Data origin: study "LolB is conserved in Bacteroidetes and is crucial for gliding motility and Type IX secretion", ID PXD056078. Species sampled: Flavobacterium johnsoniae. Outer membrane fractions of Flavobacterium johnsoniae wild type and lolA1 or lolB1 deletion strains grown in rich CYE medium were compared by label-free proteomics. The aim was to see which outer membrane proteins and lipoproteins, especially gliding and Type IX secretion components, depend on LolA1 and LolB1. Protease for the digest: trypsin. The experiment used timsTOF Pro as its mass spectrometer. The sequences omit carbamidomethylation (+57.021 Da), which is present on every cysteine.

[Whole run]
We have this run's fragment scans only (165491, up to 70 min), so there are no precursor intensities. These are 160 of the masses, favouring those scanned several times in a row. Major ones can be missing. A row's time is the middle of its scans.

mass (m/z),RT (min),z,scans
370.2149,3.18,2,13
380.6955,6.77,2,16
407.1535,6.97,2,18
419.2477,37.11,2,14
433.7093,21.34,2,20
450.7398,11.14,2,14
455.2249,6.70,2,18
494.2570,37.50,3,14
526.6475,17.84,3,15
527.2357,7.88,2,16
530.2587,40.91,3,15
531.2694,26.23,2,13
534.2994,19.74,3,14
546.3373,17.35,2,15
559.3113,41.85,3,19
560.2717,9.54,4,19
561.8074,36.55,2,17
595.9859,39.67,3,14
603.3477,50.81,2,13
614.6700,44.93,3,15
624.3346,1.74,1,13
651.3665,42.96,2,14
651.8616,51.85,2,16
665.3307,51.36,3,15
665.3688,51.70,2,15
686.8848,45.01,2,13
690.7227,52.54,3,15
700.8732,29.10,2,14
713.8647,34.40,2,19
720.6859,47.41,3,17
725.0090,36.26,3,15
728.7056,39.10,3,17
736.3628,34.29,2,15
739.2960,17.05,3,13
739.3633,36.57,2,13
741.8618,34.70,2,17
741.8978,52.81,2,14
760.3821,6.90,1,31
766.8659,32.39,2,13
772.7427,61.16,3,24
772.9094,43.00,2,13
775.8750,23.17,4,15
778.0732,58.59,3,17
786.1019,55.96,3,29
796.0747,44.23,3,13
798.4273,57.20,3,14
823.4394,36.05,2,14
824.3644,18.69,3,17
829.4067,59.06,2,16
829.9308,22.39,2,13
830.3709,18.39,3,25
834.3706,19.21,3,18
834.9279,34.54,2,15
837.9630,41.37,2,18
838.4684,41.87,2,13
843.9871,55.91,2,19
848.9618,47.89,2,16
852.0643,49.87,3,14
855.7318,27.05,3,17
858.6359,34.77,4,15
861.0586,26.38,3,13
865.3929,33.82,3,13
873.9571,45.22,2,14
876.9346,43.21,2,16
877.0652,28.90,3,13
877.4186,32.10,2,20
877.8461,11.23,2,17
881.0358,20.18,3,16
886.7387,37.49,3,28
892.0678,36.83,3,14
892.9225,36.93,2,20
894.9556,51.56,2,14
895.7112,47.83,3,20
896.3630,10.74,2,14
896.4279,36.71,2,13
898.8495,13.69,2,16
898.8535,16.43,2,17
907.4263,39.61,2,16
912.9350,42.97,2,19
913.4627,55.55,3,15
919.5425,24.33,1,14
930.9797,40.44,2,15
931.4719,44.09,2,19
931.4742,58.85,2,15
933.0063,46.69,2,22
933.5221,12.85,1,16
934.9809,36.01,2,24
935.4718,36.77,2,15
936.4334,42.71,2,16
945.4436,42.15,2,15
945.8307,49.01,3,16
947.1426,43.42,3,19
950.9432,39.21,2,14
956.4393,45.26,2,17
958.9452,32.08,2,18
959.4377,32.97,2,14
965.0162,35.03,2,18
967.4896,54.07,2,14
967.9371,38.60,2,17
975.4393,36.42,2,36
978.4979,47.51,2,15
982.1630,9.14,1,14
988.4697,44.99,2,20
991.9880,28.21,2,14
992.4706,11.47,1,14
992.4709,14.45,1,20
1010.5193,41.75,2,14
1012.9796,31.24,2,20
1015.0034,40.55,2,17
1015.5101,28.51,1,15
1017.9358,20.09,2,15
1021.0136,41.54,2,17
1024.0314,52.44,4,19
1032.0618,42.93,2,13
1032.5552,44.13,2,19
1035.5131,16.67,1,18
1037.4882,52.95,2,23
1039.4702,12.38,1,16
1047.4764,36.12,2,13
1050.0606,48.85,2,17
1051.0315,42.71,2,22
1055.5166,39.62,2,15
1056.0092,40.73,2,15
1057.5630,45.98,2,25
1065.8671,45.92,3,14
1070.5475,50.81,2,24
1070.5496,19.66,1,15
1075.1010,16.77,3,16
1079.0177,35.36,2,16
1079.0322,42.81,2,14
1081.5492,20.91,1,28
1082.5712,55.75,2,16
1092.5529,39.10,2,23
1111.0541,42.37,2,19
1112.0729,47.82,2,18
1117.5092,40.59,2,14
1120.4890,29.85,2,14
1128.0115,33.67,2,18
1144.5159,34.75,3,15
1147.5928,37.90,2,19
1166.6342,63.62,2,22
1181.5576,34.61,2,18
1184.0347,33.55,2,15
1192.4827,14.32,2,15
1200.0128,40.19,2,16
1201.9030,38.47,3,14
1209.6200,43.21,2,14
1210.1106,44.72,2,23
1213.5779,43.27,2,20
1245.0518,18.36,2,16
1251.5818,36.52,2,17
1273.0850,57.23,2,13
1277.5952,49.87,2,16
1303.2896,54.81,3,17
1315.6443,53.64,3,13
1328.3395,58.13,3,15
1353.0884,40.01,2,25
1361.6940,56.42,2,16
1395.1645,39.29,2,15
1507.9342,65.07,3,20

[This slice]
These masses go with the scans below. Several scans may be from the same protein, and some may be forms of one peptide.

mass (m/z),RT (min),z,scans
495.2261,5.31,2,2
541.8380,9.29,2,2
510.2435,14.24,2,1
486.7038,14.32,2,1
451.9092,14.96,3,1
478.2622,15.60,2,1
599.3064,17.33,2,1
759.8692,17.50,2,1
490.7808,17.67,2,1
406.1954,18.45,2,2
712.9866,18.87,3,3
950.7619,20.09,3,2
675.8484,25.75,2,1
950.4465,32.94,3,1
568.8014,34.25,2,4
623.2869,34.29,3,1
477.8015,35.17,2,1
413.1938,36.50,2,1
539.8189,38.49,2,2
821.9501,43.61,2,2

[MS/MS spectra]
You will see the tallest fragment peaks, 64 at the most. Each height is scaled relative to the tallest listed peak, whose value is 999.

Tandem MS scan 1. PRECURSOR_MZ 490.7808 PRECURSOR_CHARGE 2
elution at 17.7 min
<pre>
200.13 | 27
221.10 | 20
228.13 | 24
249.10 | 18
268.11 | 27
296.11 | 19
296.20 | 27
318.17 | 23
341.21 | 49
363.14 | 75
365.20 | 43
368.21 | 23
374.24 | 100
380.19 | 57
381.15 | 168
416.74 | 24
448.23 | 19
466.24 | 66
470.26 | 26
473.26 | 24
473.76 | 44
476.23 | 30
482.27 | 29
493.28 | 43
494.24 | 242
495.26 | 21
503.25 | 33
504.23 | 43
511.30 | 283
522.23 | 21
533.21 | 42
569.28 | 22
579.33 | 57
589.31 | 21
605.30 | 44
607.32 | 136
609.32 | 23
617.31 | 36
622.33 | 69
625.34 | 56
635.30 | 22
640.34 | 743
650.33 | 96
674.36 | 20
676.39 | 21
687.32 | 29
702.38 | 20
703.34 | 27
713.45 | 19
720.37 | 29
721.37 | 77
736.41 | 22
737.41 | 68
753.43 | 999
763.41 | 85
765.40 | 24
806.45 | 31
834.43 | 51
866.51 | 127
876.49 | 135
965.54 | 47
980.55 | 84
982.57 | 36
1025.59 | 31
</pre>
Peaks accounted for: 374.24 is y3, 511.30 is y4, 640.34 is y5, 753.43 is y6, 866.51 is y7, 228.13 is b2, 341.21 is b3, 470.26 is b4, 607.32 is b5, 721.37 is b6, 834.43 is b7, 622.33 is y5-H2O, 736.41 is y6-NH3, 368.21 is y6-H2O++, 589.31 is b5-H2O, 579.33 is a5, 806.45 is a7, 482.27 is precursor-NH3++, 980.55 is precursor, 380.19 is int. IEH, 381.15 is int. EHN, 494.24 is int. IEHN
Candidate sequences: {"NLIEHNLK": "secure"}
From: HNH endonuclease (SAMN05444388_102204, A0A1M5IQ62)

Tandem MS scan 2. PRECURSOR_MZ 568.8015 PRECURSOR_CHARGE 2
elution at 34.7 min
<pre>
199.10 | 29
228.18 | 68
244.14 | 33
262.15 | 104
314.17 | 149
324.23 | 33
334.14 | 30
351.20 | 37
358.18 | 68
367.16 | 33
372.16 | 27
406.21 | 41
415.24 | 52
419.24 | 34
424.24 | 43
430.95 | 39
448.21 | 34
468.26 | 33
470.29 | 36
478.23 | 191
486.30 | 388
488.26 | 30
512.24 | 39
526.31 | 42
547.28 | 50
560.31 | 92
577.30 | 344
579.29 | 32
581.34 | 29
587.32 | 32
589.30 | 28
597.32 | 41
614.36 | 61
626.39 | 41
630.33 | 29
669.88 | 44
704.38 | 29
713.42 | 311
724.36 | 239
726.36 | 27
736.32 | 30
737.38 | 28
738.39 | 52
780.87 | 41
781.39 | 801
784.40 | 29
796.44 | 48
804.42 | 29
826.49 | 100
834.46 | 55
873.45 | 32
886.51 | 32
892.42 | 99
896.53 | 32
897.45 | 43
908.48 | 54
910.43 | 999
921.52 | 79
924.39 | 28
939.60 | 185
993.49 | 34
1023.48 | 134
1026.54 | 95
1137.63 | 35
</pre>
Peaks accounted for: 262.15 is y2, 478.23 is y4, 577.30 is y5, 724.36 is y6, 781.39 is y7, 910.43 is y8, 560.31 is b5, 244.14 is y2-H2O, 892.42 is y8-H2O, 334.14 is int. EGF
Candidate sequences: {"LLEGFVTDSR": "secure"}
From: DUF4837 family protein (SAMN05444388_108154, A0A1M5RI34)

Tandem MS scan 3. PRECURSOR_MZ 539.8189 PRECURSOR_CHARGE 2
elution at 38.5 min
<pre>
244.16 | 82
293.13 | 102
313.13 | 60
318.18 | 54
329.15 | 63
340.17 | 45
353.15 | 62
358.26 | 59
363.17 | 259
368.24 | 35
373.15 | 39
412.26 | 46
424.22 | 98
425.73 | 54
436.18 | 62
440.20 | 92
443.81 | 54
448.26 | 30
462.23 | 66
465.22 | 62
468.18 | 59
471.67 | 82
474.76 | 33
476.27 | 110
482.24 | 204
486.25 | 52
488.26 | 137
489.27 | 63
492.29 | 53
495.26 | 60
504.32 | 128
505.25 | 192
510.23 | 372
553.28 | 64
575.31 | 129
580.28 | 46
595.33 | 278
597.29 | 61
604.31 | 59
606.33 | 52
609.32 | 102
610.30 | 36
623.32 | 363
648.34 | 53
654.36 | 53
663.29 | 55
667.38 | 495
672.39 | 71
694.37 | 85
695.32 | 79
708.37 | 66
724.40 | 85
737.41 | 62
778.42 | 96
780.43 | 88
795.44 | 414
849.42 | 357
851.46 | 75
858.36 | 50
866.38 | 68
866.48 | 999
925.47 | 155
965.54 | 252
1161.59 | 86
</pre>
Peaks accounted for: 504.32 is y4, 667.38 is y5, 795.44 is y6, 866.48 is y7, 965.54 is y8, 412.26 is b4, 575.31 is b5, 778.42 is y6-NH3, 474.76 is y8-NH3++, 363.17 is int. AQY, 424.22 is int. YFI, 462.23 is int. VAQY, 510.23 is int. AQYF
Candidate sequences: {"LVAQYFIPK": "secure"}
From: HNH endonuclease (SAMN05444388_102204, A0A1M5IQ62)

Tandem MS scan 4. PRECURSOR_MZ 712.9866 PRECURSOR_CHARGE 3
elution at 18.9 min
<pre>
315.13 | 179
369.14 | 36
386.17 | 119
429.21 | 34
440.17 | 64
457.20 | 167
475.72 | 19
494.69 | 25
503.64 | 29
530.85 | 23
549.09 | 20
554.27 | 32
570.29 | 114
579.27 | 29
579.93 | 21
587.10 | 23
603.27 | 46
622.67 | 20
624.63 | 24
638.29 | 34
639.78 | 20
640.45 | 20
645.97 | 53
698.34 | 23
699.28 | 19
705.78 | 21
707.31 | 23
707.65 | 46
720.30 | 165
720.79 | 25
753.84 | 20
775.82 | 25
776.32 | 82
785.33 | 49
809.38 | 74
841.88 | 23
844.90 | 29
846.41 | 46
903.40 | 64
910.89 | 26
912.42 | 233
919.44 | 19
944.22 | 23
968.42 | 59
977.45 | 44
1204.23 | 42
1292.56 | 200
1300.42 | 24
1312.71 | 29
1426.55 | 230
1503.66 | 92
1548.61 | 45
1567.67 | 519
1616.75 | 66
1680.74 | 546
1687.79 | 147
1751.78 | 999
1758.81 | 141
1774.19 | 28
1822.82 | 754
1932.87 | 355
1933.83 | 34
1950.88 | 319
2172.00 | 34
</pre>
Peaks accounted for: no assignments
Candidate sequences: no peptide assigned

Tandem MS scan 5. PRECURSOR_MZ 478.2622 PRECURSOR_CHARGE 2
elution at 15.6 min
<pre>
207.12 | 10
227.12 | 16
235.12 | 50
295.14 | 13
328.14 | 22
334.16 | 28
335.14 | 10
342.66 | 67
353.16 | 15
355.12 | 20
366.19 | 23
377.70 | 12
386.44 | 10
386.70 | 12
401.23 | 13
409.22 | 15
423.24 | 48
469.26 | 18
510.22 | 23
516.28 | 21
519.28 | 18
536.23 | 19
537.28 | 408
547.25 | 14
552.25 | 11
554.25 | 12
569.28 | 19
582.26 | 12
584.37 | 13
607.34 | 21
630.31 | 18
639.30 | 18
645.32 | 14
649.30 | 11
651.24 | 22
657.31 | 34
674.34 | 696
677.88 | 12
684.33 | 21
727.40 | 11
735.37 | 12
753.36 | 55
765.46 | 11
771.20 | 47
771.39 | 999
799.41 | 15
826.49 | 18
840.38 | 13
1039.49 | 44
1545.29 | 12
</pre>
Peaks accounted for: 423.24 is y3, 537.28 is y4, 674.34 is y5, 771.39 is y6, 657.31 is y5-NH3, 401.23 is b4-H2O, 469.26 is precursor-H2O++, 235.12 is int. PH, 335.14 is int. HNT-H2O, 353.16 is int. HNT
Candidate sequences: {"ALPHNTFR": "secure"}
From: DUF4837 family protein (SAMN05444388_108154, A0A1M5RI34)

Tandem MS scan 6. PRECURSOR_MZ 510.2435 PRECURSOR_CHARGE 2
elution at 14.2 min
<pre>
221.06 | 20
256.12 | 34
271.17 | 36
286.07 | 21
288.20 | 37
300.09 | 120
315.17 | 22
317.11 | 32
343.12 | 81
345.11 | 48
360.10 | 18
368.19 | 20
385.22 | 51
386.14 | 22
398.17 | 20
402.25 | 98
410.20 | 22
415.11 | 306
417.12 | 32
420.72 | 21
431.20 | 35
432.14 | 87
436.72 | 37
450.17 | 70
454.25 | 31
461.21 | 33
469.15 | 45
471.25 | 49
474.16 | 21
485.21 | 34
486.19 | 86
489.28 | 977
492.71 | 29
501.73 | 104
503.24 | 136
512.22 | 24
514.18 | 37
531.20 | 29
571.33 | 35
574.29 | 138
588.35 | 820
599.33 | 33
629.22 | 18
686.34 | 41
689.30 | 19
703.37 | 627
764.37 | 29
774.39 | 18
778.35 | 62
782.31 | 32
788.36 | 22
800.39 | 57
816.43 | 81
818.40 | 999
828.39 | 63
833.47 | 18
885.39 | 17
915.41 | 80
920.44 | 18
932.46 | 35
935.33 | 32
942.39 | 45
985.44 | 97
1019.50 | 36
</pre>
Peaks accounted for: 402.25 is y3, 489.28 is y4, 588.35 is y5, 703.37 is y6, 818.40 is y7, 432.14 is b4, 531.20 is b5, 385.22 is y3-NH3, 571.33 is y5-NH3, 686.34 is y6-NH3, 800.39 is y7-H2O, 300.09 is b3-NH3, 415.11 is b4-NH3, 514.18 is b5-NH3, 501.73 is precursor-NH3++, 315.17 is int. SNL, 345.11 is int. NDD
Candidate sequences: {"SNDDVSNLR": "secure"}
From: HNH endonuclease (SAMN05444388_102204, A0A1M5IQ62)

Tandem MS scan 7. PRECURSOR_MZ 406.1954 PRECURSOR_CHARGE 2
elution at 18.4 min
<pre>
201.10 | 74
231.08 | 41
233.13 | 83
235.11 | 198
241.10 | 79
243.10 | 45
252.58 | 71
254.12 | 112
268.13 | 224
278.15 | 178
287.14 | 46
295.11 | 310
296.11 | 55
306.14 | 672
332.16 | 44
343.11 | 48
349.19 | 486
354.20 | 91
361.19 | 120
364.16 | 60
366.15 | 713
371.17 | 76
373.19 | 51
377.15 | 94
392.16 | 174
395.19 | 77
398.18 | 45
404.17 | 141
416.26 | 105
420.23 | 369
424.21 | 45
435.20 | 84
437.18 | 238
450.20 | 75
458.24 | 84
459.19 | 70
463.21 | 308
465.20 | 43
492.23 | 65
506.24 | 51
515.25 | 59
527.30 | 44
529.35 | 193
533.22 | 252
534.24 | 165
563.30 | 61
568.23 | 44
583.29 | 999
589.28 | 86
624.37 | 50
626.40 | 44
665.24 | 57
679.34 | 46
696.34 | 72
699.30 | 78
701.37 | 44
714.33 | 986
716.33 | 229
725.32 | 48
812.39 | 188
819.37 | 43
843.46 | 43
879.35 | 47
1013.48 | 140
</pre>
Peaks accounted for: 278.15 is y2, 349.19 is y3, 420.23 is y4, 583.29 is y5, 714.33 is y6, 392.16 is b3, 463.21 is b4, 534.24 is b5, 332.16 is y3-NH3, 201.10 is a2, 364.16 is a3, 506.24 is a5, 306.14 is int. YAA, 366.15 is int. MYA, 437.18 is int. MYAA
Candidate sequences: {"PMYAAMK": "favoured"}

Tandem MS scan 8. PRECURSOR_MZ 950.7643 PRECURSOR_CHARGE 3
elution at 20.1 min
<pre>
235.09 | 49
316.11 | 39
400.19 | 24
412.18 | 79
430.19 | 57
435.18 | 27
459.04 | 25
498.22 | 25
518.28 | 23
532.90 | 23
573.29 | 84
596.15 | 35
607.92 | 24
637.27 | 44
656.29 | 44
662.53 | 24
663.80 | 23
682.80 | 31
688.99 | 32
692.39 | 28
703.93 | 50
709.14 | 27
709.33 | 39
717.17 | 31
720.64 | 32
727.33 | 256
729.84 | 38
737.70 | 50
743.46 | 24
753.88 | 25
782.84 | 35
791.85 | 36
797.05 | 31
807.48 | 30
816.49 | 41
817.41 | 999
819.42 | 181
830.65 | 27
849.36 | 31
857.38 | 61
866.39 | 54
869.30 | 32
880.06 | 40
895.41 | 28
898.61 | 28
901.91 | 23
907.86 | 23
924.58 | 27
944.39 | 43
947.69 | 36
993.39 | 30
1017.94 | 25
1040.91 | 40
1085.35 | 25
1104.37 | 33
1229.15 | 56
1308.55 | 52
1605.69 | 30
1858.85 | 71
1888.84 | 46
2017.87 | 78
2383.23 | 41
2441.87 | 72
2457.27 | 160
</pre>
Peaks accounted for: no assignments
Candidate sequences: no reliable match

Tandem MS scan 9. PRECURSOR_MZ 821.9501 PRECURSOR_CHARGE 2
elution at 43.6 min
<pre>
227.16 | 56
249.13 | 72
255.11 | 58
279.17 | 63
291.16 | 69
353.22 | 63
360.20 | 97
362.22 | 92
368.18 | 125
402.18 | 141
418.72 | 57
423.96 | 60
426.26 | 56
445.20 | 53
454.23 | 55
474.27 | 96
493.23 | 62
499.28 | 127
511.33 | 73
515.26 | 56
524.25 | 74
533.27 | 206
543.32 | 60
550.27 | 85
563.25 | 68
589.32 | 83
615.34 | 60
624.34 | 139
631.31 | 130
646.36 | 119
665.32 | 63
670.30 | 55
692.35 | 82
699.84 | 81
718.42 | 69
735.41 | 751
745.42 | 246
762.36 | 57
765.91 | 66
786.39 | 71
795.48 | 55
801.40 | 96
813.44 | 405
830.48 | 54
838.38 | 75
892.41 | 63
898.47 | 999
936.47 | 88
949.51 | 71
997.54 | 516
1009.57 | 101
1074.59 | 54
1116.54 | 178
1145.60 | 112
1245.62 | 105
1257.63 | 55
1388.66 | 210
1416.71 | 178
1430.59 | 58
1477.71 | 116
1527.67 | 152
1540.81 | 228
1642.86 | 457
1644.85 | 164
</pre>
Peaks accounted for: no assignments
Candidate sequences: unassigned

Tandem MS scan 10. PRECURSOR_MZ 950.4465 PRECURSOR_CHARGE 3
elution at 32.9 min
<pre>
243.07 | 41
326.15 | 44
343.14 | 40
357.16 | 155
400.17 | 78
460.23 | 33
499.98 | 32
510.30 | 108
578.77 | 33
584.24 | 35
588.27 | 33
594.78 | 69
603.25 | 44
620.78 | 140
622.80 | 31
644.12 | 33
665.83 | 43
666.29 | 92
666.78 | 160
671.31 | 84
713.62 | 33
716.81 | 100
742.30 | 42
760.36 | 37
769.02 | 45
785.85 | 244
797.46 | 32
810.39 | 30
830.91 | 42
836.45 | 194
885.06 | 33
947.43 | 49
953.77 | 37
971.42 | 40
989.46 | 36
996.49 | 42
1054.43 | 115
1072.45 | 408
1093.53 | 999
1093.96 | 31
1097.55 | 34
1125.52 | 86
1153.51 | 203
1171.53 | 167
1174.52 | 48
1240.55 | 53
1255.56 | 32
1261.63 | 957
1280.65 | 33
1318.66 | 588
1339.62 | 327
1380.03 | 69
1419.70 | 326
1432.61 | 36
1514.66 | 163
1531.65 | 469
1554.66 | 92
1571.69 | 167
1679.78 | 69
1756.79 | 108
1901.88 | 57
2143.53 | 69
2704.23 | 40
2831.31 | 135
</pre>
Peaks accounted for: no assignments
Candidate sequences: unidentified

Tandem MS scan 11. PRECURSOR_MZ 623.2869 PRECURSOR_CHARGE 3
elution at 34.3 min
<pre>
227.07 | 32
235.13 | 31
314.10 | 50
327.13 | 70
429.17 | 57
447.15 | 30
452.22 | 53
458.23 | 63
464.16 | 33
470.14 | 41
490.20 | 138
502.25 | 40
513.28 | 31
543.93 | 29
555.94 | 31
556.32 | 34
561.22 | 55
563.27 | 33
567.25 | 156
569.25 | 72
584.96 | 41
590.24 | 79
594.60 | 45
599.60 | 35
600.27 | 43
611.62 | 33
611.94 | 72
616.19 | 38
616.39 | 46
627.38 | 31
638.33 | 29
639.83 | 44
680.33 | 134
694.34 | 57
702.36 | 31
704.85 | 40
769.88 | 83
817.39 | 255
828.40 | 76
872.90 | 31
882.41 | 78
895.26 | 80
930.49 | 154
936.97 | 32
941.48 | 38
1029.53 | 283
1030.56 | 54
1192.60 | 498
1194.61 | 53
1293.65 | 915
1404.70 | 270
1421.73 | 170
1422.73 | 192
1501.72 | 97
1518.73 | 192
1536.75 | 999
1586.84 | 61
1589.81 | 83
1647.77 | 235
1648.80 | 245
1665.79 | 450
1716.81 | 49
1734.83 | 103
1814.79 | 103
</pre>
Peaks accounted for: 452.22 is y3, 567.25 is y4, 680.33 is y5, 817.39 is y6, 930.49 is y7, 1029.53 is y8, 1192.60 is y9, 1293.65 is y10, 1421.73 is y11, 1536.75 is y12, 1665.79 is y13, 555.94 is y13+++, 638.33 is y10-H2O++, 1404.70 is y11-NH3, 702.36 is y11-H2O++, 1518.73 is y12-H2O, 1647.77 is y13-H2O, 1734.83 is y14-H2O, 314.10 is b3-H2O, 1422.73 is y11 isotope
Candidate sequences: {"DSEDQTYVLHLDYNR": "secure"}
From: HNH endonuclease (SAMN05444388_102204, A0A1M5IQ62)

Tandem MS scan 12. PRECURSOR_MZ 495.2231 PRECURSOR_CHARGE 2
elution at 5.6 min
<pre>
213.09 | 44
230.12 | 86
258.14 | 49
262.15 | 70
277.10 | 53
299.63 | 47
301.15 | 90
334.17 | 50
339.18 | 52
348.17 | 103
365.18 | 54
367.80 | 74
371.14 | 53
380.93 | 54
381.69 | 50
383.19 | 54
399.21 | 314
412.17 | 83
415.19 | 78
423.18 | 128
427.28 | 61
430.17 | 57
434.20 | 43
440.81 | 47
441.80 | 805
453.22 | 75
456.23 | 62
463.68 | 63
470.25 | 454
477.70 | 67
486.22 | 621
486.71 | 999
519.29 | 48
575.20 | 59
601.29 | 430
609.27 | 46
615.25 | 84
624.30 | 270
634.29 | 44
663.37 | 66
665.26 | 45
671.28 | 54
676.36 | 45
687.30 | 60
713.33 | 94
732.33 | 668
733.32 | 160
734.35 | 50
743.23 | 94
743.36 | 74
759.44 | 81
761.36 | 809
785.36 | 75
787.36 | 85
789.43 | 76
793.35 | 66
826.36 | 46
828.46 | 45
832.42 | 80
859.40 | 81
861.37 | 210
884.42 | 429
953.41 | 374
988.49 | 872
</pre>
Peaks accounted for: 262.15 is y2, 399.21 is y3, 470.25 is y4, 601.29 is y5, 301.15 is y5++, 732.33 is y6, 861.37 is y7, 453.22 is y4-NH3, 371.14 is b3-H2O, 230.12 is a2, 486.22 is precursor-H2O++, 486.71 is precursor-NH3++
Candidate sequences: {"QEMMAHSR": "secure"}
From: HNH endonuclease (SAMN05444388_102204, A0A1M5IQ62)

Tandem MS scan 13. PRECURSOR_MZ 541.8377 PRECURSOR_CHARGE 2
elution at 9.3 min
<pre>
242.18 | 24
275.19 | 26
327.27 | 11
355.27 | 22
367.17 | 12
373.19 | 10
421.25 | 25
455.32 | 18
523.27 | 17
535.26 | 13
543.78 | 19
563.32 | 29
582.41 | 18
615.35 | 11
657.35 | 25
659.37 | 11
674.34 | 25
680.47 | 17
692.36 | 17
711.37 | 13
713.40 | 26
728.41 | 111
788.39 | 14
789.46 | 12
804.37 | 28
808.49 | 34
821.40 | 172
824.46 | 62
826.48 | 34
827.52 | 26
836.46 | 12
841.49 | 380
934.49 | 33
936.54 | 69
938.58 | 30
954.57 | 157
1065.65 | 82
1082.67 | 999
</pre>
Peaks accounted for: 657.35 is y5, 728.41 is y6, 841.49 is y7, 421.25 is y7++, 954.57 is y8, 242.18 is b2, 355.27 is b3, 582.41 is b5, 808.49 is b7, 711.37 is y6-NH3, 824.46 is y7-NH3, 327.27 is a3, 1082.67 is precursor
Candidate sequences: {"KILARPEQK": "secure"}
From: HNH endonuclease (SAMN05444388_102204, A0A1M5IQ62)

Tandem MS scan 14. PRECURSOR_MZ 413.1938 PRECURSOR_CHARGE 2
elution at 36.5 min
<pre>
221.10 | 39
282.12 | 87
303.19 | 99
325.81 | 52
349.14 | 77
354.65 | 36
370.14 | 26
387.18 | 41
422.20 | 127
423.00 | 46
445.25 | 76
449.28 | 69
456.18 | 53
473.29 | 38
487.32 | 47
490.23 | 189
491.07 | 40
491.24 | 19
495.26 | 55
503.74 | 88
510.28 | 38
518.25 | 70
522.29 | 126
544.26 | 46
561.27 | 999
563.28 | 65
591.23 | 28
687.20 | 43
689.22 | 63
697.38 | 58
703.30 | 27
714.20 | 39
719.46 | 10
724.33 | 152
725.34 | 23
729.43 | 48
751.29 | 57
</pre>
Peaks accounted for: no assignments
Candidate sequences: unassigned

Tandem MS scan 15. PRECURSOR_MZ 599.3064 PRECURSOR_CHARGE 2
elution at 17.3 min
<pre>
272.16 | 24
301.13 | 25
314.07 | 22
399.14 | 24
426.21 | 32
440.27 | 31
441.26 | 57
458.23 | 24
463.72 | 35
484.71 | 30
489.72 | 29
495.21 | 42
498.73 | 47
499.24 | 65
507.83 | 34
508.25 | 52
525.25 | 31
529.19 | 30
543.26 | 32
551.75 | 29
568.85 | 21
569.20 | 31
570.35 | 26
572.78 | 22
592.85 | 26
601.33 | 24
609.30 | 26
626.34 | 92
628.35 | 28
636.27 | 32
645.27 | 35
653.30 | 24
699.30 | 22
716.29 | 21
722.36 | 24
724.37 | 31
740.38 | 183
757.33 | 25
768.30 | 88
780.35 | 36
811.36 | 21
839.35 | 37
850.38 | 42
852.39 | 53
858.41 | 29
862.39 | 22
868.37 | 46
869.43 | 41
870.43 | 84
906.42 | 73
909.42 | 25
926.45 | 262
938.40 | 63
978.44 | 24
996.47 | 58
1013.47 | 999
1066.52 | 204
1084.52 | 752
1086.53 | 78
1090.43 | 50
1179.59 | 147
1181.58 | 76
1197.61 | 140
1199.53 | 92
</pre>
Peaks accounted for: 440.27 is y4, 626.34 is y5, 740.38 is y6, 869.43 is y7, 926.45 is y8, 463.72 is y8++, 1013.47 is y9, 1084.52 is y10, 272.16 is b3, 458.23 is b5, 609.30 is y5-NH3, 852.39 is y7-NH3, 426.21 is y7-H2O++, 909.42 is y8-NH3, 996.47 is y9-NH3, 498.73 is y9-NH3++, 1066.52 is y10-H2O, 1197.61 is precursor, 301.13 is int. NW, 495.21 is int. NWGH
Candidate sequences: {"IASGENWGHVK": "secure"}
From: HNH endonuclease (SAMN05444388_102204, A0A1M5IQ62)

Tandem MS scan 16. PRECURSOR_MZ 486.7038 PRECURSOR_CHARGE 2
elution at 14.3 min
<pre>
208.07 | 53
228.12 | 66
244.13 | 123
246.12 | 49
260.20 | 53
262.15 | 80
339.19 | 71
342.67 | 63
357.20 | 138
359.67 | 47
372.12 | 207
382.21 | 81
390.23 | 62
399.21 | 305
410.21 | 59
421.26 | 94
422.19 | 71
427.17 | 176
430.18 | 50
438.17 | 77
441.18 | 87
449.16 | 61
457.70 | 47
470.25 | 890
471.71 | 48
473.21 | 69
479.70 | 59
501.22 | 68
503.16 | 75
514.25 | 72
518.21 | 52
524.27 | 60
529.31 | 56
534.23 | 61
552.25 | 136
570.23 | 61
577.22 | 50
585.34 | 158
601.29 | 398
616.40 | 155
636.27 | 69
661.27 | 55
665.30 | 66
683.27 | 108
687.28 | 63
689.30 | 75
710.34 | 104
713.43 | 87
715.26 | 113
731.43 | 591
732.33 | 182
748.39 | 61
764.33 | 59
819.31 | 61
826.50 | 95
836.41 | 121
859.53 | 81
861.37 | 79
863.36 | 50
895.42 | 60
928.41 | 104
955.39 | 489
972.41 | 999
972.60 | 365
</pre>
Compared with scan 12, this peptide measures about 17.04 Da lighter. Shared peaks include scan 12's y2, y3, y4, y5, y6 and y7.
Peaks accounted for: 262.15 is y2, 399.21 is y3, 470.25 is y4, 601.29 is y5, 732.33 is y6, 861.37 is y7, 372.12 is b3, 503.16 is b4, 422.19 is y7-H2O++
Candidate sequences: {"[-17.0265]-QEMMAHSR": "secure"}
From: HNH endonuclease (SAMN05444388_102204, A0A1M5IQ62)

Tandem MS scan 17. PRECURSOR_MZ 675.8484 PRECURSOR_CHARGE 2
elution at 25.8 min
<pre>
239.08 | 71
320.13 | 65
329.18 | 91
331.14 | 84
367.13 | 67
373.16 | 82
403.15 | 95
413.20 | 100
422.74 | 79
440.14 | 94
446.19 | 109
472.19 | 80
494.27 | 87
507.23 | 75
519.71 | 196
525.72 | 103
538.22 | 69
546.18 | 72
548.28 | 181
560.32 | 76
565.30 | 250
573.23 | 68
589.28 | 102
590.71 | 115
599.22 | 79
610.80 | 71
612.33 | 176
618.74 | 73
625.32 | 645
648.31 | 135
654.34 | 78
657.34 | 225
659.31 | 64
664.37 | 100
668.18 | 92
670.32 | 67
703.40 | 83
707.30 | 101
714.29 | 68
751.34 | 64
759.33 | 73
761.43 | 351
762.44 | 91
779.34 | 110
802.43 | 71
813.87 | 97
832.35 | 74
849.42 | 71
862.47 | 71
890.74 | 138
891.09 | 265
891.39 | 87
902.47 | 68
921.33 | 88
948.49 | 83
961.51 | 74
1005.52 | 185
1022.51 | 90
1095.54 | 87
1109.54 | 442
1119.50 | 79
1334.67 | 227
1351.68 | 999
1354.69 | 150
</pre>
Peaks accounted for: 494.27 is y4, 664.37 is y6, 761.43 is y7, 862.47 is y8, 1022.51 is y9, 1109.54 is y10, 329.18 is b3, 548.28 is y5-NH3, 422.74 is y8-H2O++, 472.19 is b4-NH3, 573.23 is b5-NH3
Candidate sequences: {"IQSCTPVAGYVR": "secure"}
From: YD repeat-containing protein (Fjoh_3729, A5FDH8)

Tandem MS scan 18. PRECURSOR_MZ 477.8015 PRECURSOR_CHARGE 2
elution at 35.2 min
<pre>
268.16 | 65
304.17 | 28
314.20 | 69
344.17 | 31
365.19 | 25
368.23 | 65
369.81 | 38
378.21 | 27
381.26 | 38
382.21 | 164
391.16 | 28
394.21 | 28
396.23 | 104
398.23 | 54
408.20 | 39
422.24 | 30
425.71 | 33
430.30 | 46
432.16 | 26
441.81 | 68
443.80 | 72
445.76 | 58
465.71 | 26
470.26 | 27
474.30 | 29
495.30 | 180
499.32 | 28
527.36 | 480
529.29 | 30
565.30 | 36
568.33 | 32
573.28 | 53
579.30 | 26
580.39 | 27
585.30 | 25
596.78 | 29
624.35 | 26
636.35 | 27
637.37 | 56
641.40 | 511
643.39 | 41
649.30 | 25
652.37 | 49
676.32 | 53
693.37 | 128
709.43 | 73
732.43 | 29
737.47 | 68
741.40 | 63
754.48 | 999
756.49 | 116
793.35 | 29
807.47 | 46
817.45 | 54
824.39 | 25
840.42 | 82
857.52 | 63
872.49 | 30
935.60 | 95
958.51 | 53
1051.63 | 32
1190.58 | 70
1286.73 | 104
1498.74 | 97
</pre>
Peaks accounted for: 430.30 is y4, 527.36 is y5, 641.40 is y6, 754.48 is y7, 314.20 is b3, 382.21 is int. NPAV, 396.23 is int. LNPA
Candidate sequences: {"SLLNPAVIK": "secure"}
From: DUF4837 family protein (SAMN05444388_108154, A0A1M5RI34)

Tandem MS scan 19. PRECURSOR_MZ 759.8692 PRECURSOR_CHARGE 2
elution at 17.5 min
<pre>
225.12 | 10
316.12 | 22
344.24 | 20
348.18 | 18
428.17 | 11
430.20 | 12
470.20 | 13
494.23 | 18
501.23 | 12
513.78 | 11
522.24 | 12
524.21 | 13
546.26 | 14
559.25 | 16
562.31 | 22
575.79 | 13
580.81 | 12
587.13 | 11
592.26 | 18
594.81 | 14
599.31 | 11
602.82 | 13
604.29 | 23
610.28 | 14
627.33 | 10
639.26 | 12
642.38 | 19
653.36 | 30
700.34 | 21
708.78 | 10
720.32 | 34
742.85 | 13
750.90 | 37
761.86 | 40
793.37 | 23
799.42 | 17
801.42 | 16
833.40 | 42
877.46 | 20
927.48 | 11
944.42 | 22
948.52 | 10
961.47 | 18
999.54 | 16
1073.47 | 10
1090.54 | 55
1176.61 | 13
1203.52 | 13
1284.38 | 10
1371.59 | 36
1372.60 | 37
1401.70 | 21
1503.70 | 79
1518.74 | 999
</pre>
Peaks accounted for: 348.18 is y3, 592.26 is y5, 720.32 is y6, 833.40 is y7, 1090.54 is y9, 316.12 is b3, 799.42 is b7, 927.48 is b8, 1372.60 is b12
Candidate sequences: {"DAEIEKIQEDNSK": "probable"}
From: DUF4837 family protein (SAMN05444388_108154, A0A1M5RI34)

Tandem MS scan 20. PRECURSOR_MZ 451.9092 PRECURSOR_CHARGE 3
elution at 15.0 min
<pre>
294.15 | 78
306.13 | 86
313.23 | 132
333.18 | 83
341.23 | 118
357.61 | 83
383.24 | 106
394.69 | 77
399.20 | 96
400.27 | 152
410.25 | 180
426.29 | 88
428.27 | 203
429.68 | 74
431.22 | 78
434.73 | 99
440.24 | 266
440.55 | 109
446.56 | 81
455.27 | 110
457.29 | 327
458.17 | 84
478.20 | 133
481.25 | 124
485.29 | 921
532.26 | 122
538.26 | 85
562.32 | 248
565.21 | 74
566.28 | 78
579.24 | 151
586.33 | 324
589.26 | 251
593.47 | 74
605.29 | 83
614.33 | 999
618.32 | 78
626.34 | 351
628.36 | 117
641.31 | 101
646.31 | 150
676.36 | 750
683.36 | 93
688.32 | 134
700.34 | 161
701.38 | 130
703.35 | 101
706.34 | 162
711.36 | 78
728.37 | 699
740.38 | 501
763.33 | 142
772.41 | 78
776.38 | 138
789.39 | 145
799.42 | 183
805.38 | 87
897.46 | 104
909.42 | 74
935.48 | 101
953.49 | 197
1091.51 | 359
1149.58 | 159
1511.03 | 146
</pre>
Compared with scan 15, this peptide measures about 156.11 Da heavier. Shared peaks include that scan's y5 and y6. Shifted by that mass: scan 15's b5 to 614.33 (b6 here).
Peaks accounted for: 383.24 is y3, 626.34 is y5, 740.38 is y6, 341.23 is b3, 485.29 is b5, 614.33 is b6, 728.37 is b7, 909.42 is y8-NH3, 410.25 is b4-H2O, 1091.51 is b10-NH3, 313.23 is a3, 457.29 is a5, 586.33 is a6, 294.15 is int. GHV
Candidate sequences: {"RIASGENWGHVK": "probable"}
From: HNH endonuclease (SAMN05444388_102204, A0A1M5IQ62)

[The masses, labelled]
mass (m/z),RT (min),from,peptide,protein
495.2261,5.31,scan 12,QEMMAHSR,HNH endonuclease (A0A1M5IQ62)
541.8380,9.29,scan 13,KILARPEQK,HNH endonuclease (A0A1M5IQ62)
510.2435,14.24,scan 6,SNDDVSNLR,HNH endonuclease (A0A1M5IQ62)
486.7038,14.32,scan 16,[-17.0265]-QEMMAHSR,HNH endonuclease (A0A1M5IQ62)
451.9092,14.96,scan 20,RIASGENWGHVK,HNH endonuclease (A0A1M5IQ62)
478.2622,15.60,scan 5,ALPHNTFR,DUF4837 family protein (A0A1M5RI34)
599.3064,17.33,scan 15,IASGENWGHVK,HNH endonuclease (A0A1M5IQ62)
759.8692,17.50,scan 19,DAEIEKIQEDNSK,DUF4837 family protein (A0A1M5RI34)
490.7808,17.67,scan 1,NLIEHNLK,HNH endonuclease (A0A1M5IQ62)
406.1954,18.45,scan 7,PMYAAMK (uncertain),-
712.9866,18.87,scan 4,not assigned,-
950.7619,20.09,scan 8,not assigned,-
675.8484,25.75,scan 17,IQSCTPVAGYVR,YD repeat-containing protein (A5FDH8)
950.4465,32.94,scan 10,not assigned,-
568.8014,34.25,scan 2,LLEGFVTDSR,DUF4837 family protein (A0A1M5RI34)
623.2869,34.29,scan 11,DSEDQTYVLHLDYNR,HNH endonuclease (A0A1M5IQ62)
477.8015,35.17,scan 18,SLLNPAVIK,DUF4837 family protein (A0A1M5RI34)
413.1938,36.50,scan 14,not assigned,-
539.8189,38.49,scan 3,LVAQYFIPK,HNH endonuclease (A0A1M5IQ62)
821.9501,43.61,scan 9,not assigned,-

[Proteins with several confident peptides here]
- Scans 1, 3, 6, 11, 12, 13, 15, 16 and 20: 8 peptides of HNH endonuclease (SAMN05444388_102204, A0A1M5IQ62). These scans cover residues 77-109, 114-121, 132-139, 155-163 and 182-193 of its 194 residues.
- Scans 2, 5, 18 and 19: 4 peptides of DUF4837 family protein (SAMN05444388_108154, A0A1M5RI34). These scans cover residues 79-88, 108-115 and 141-162 of its 322 residues.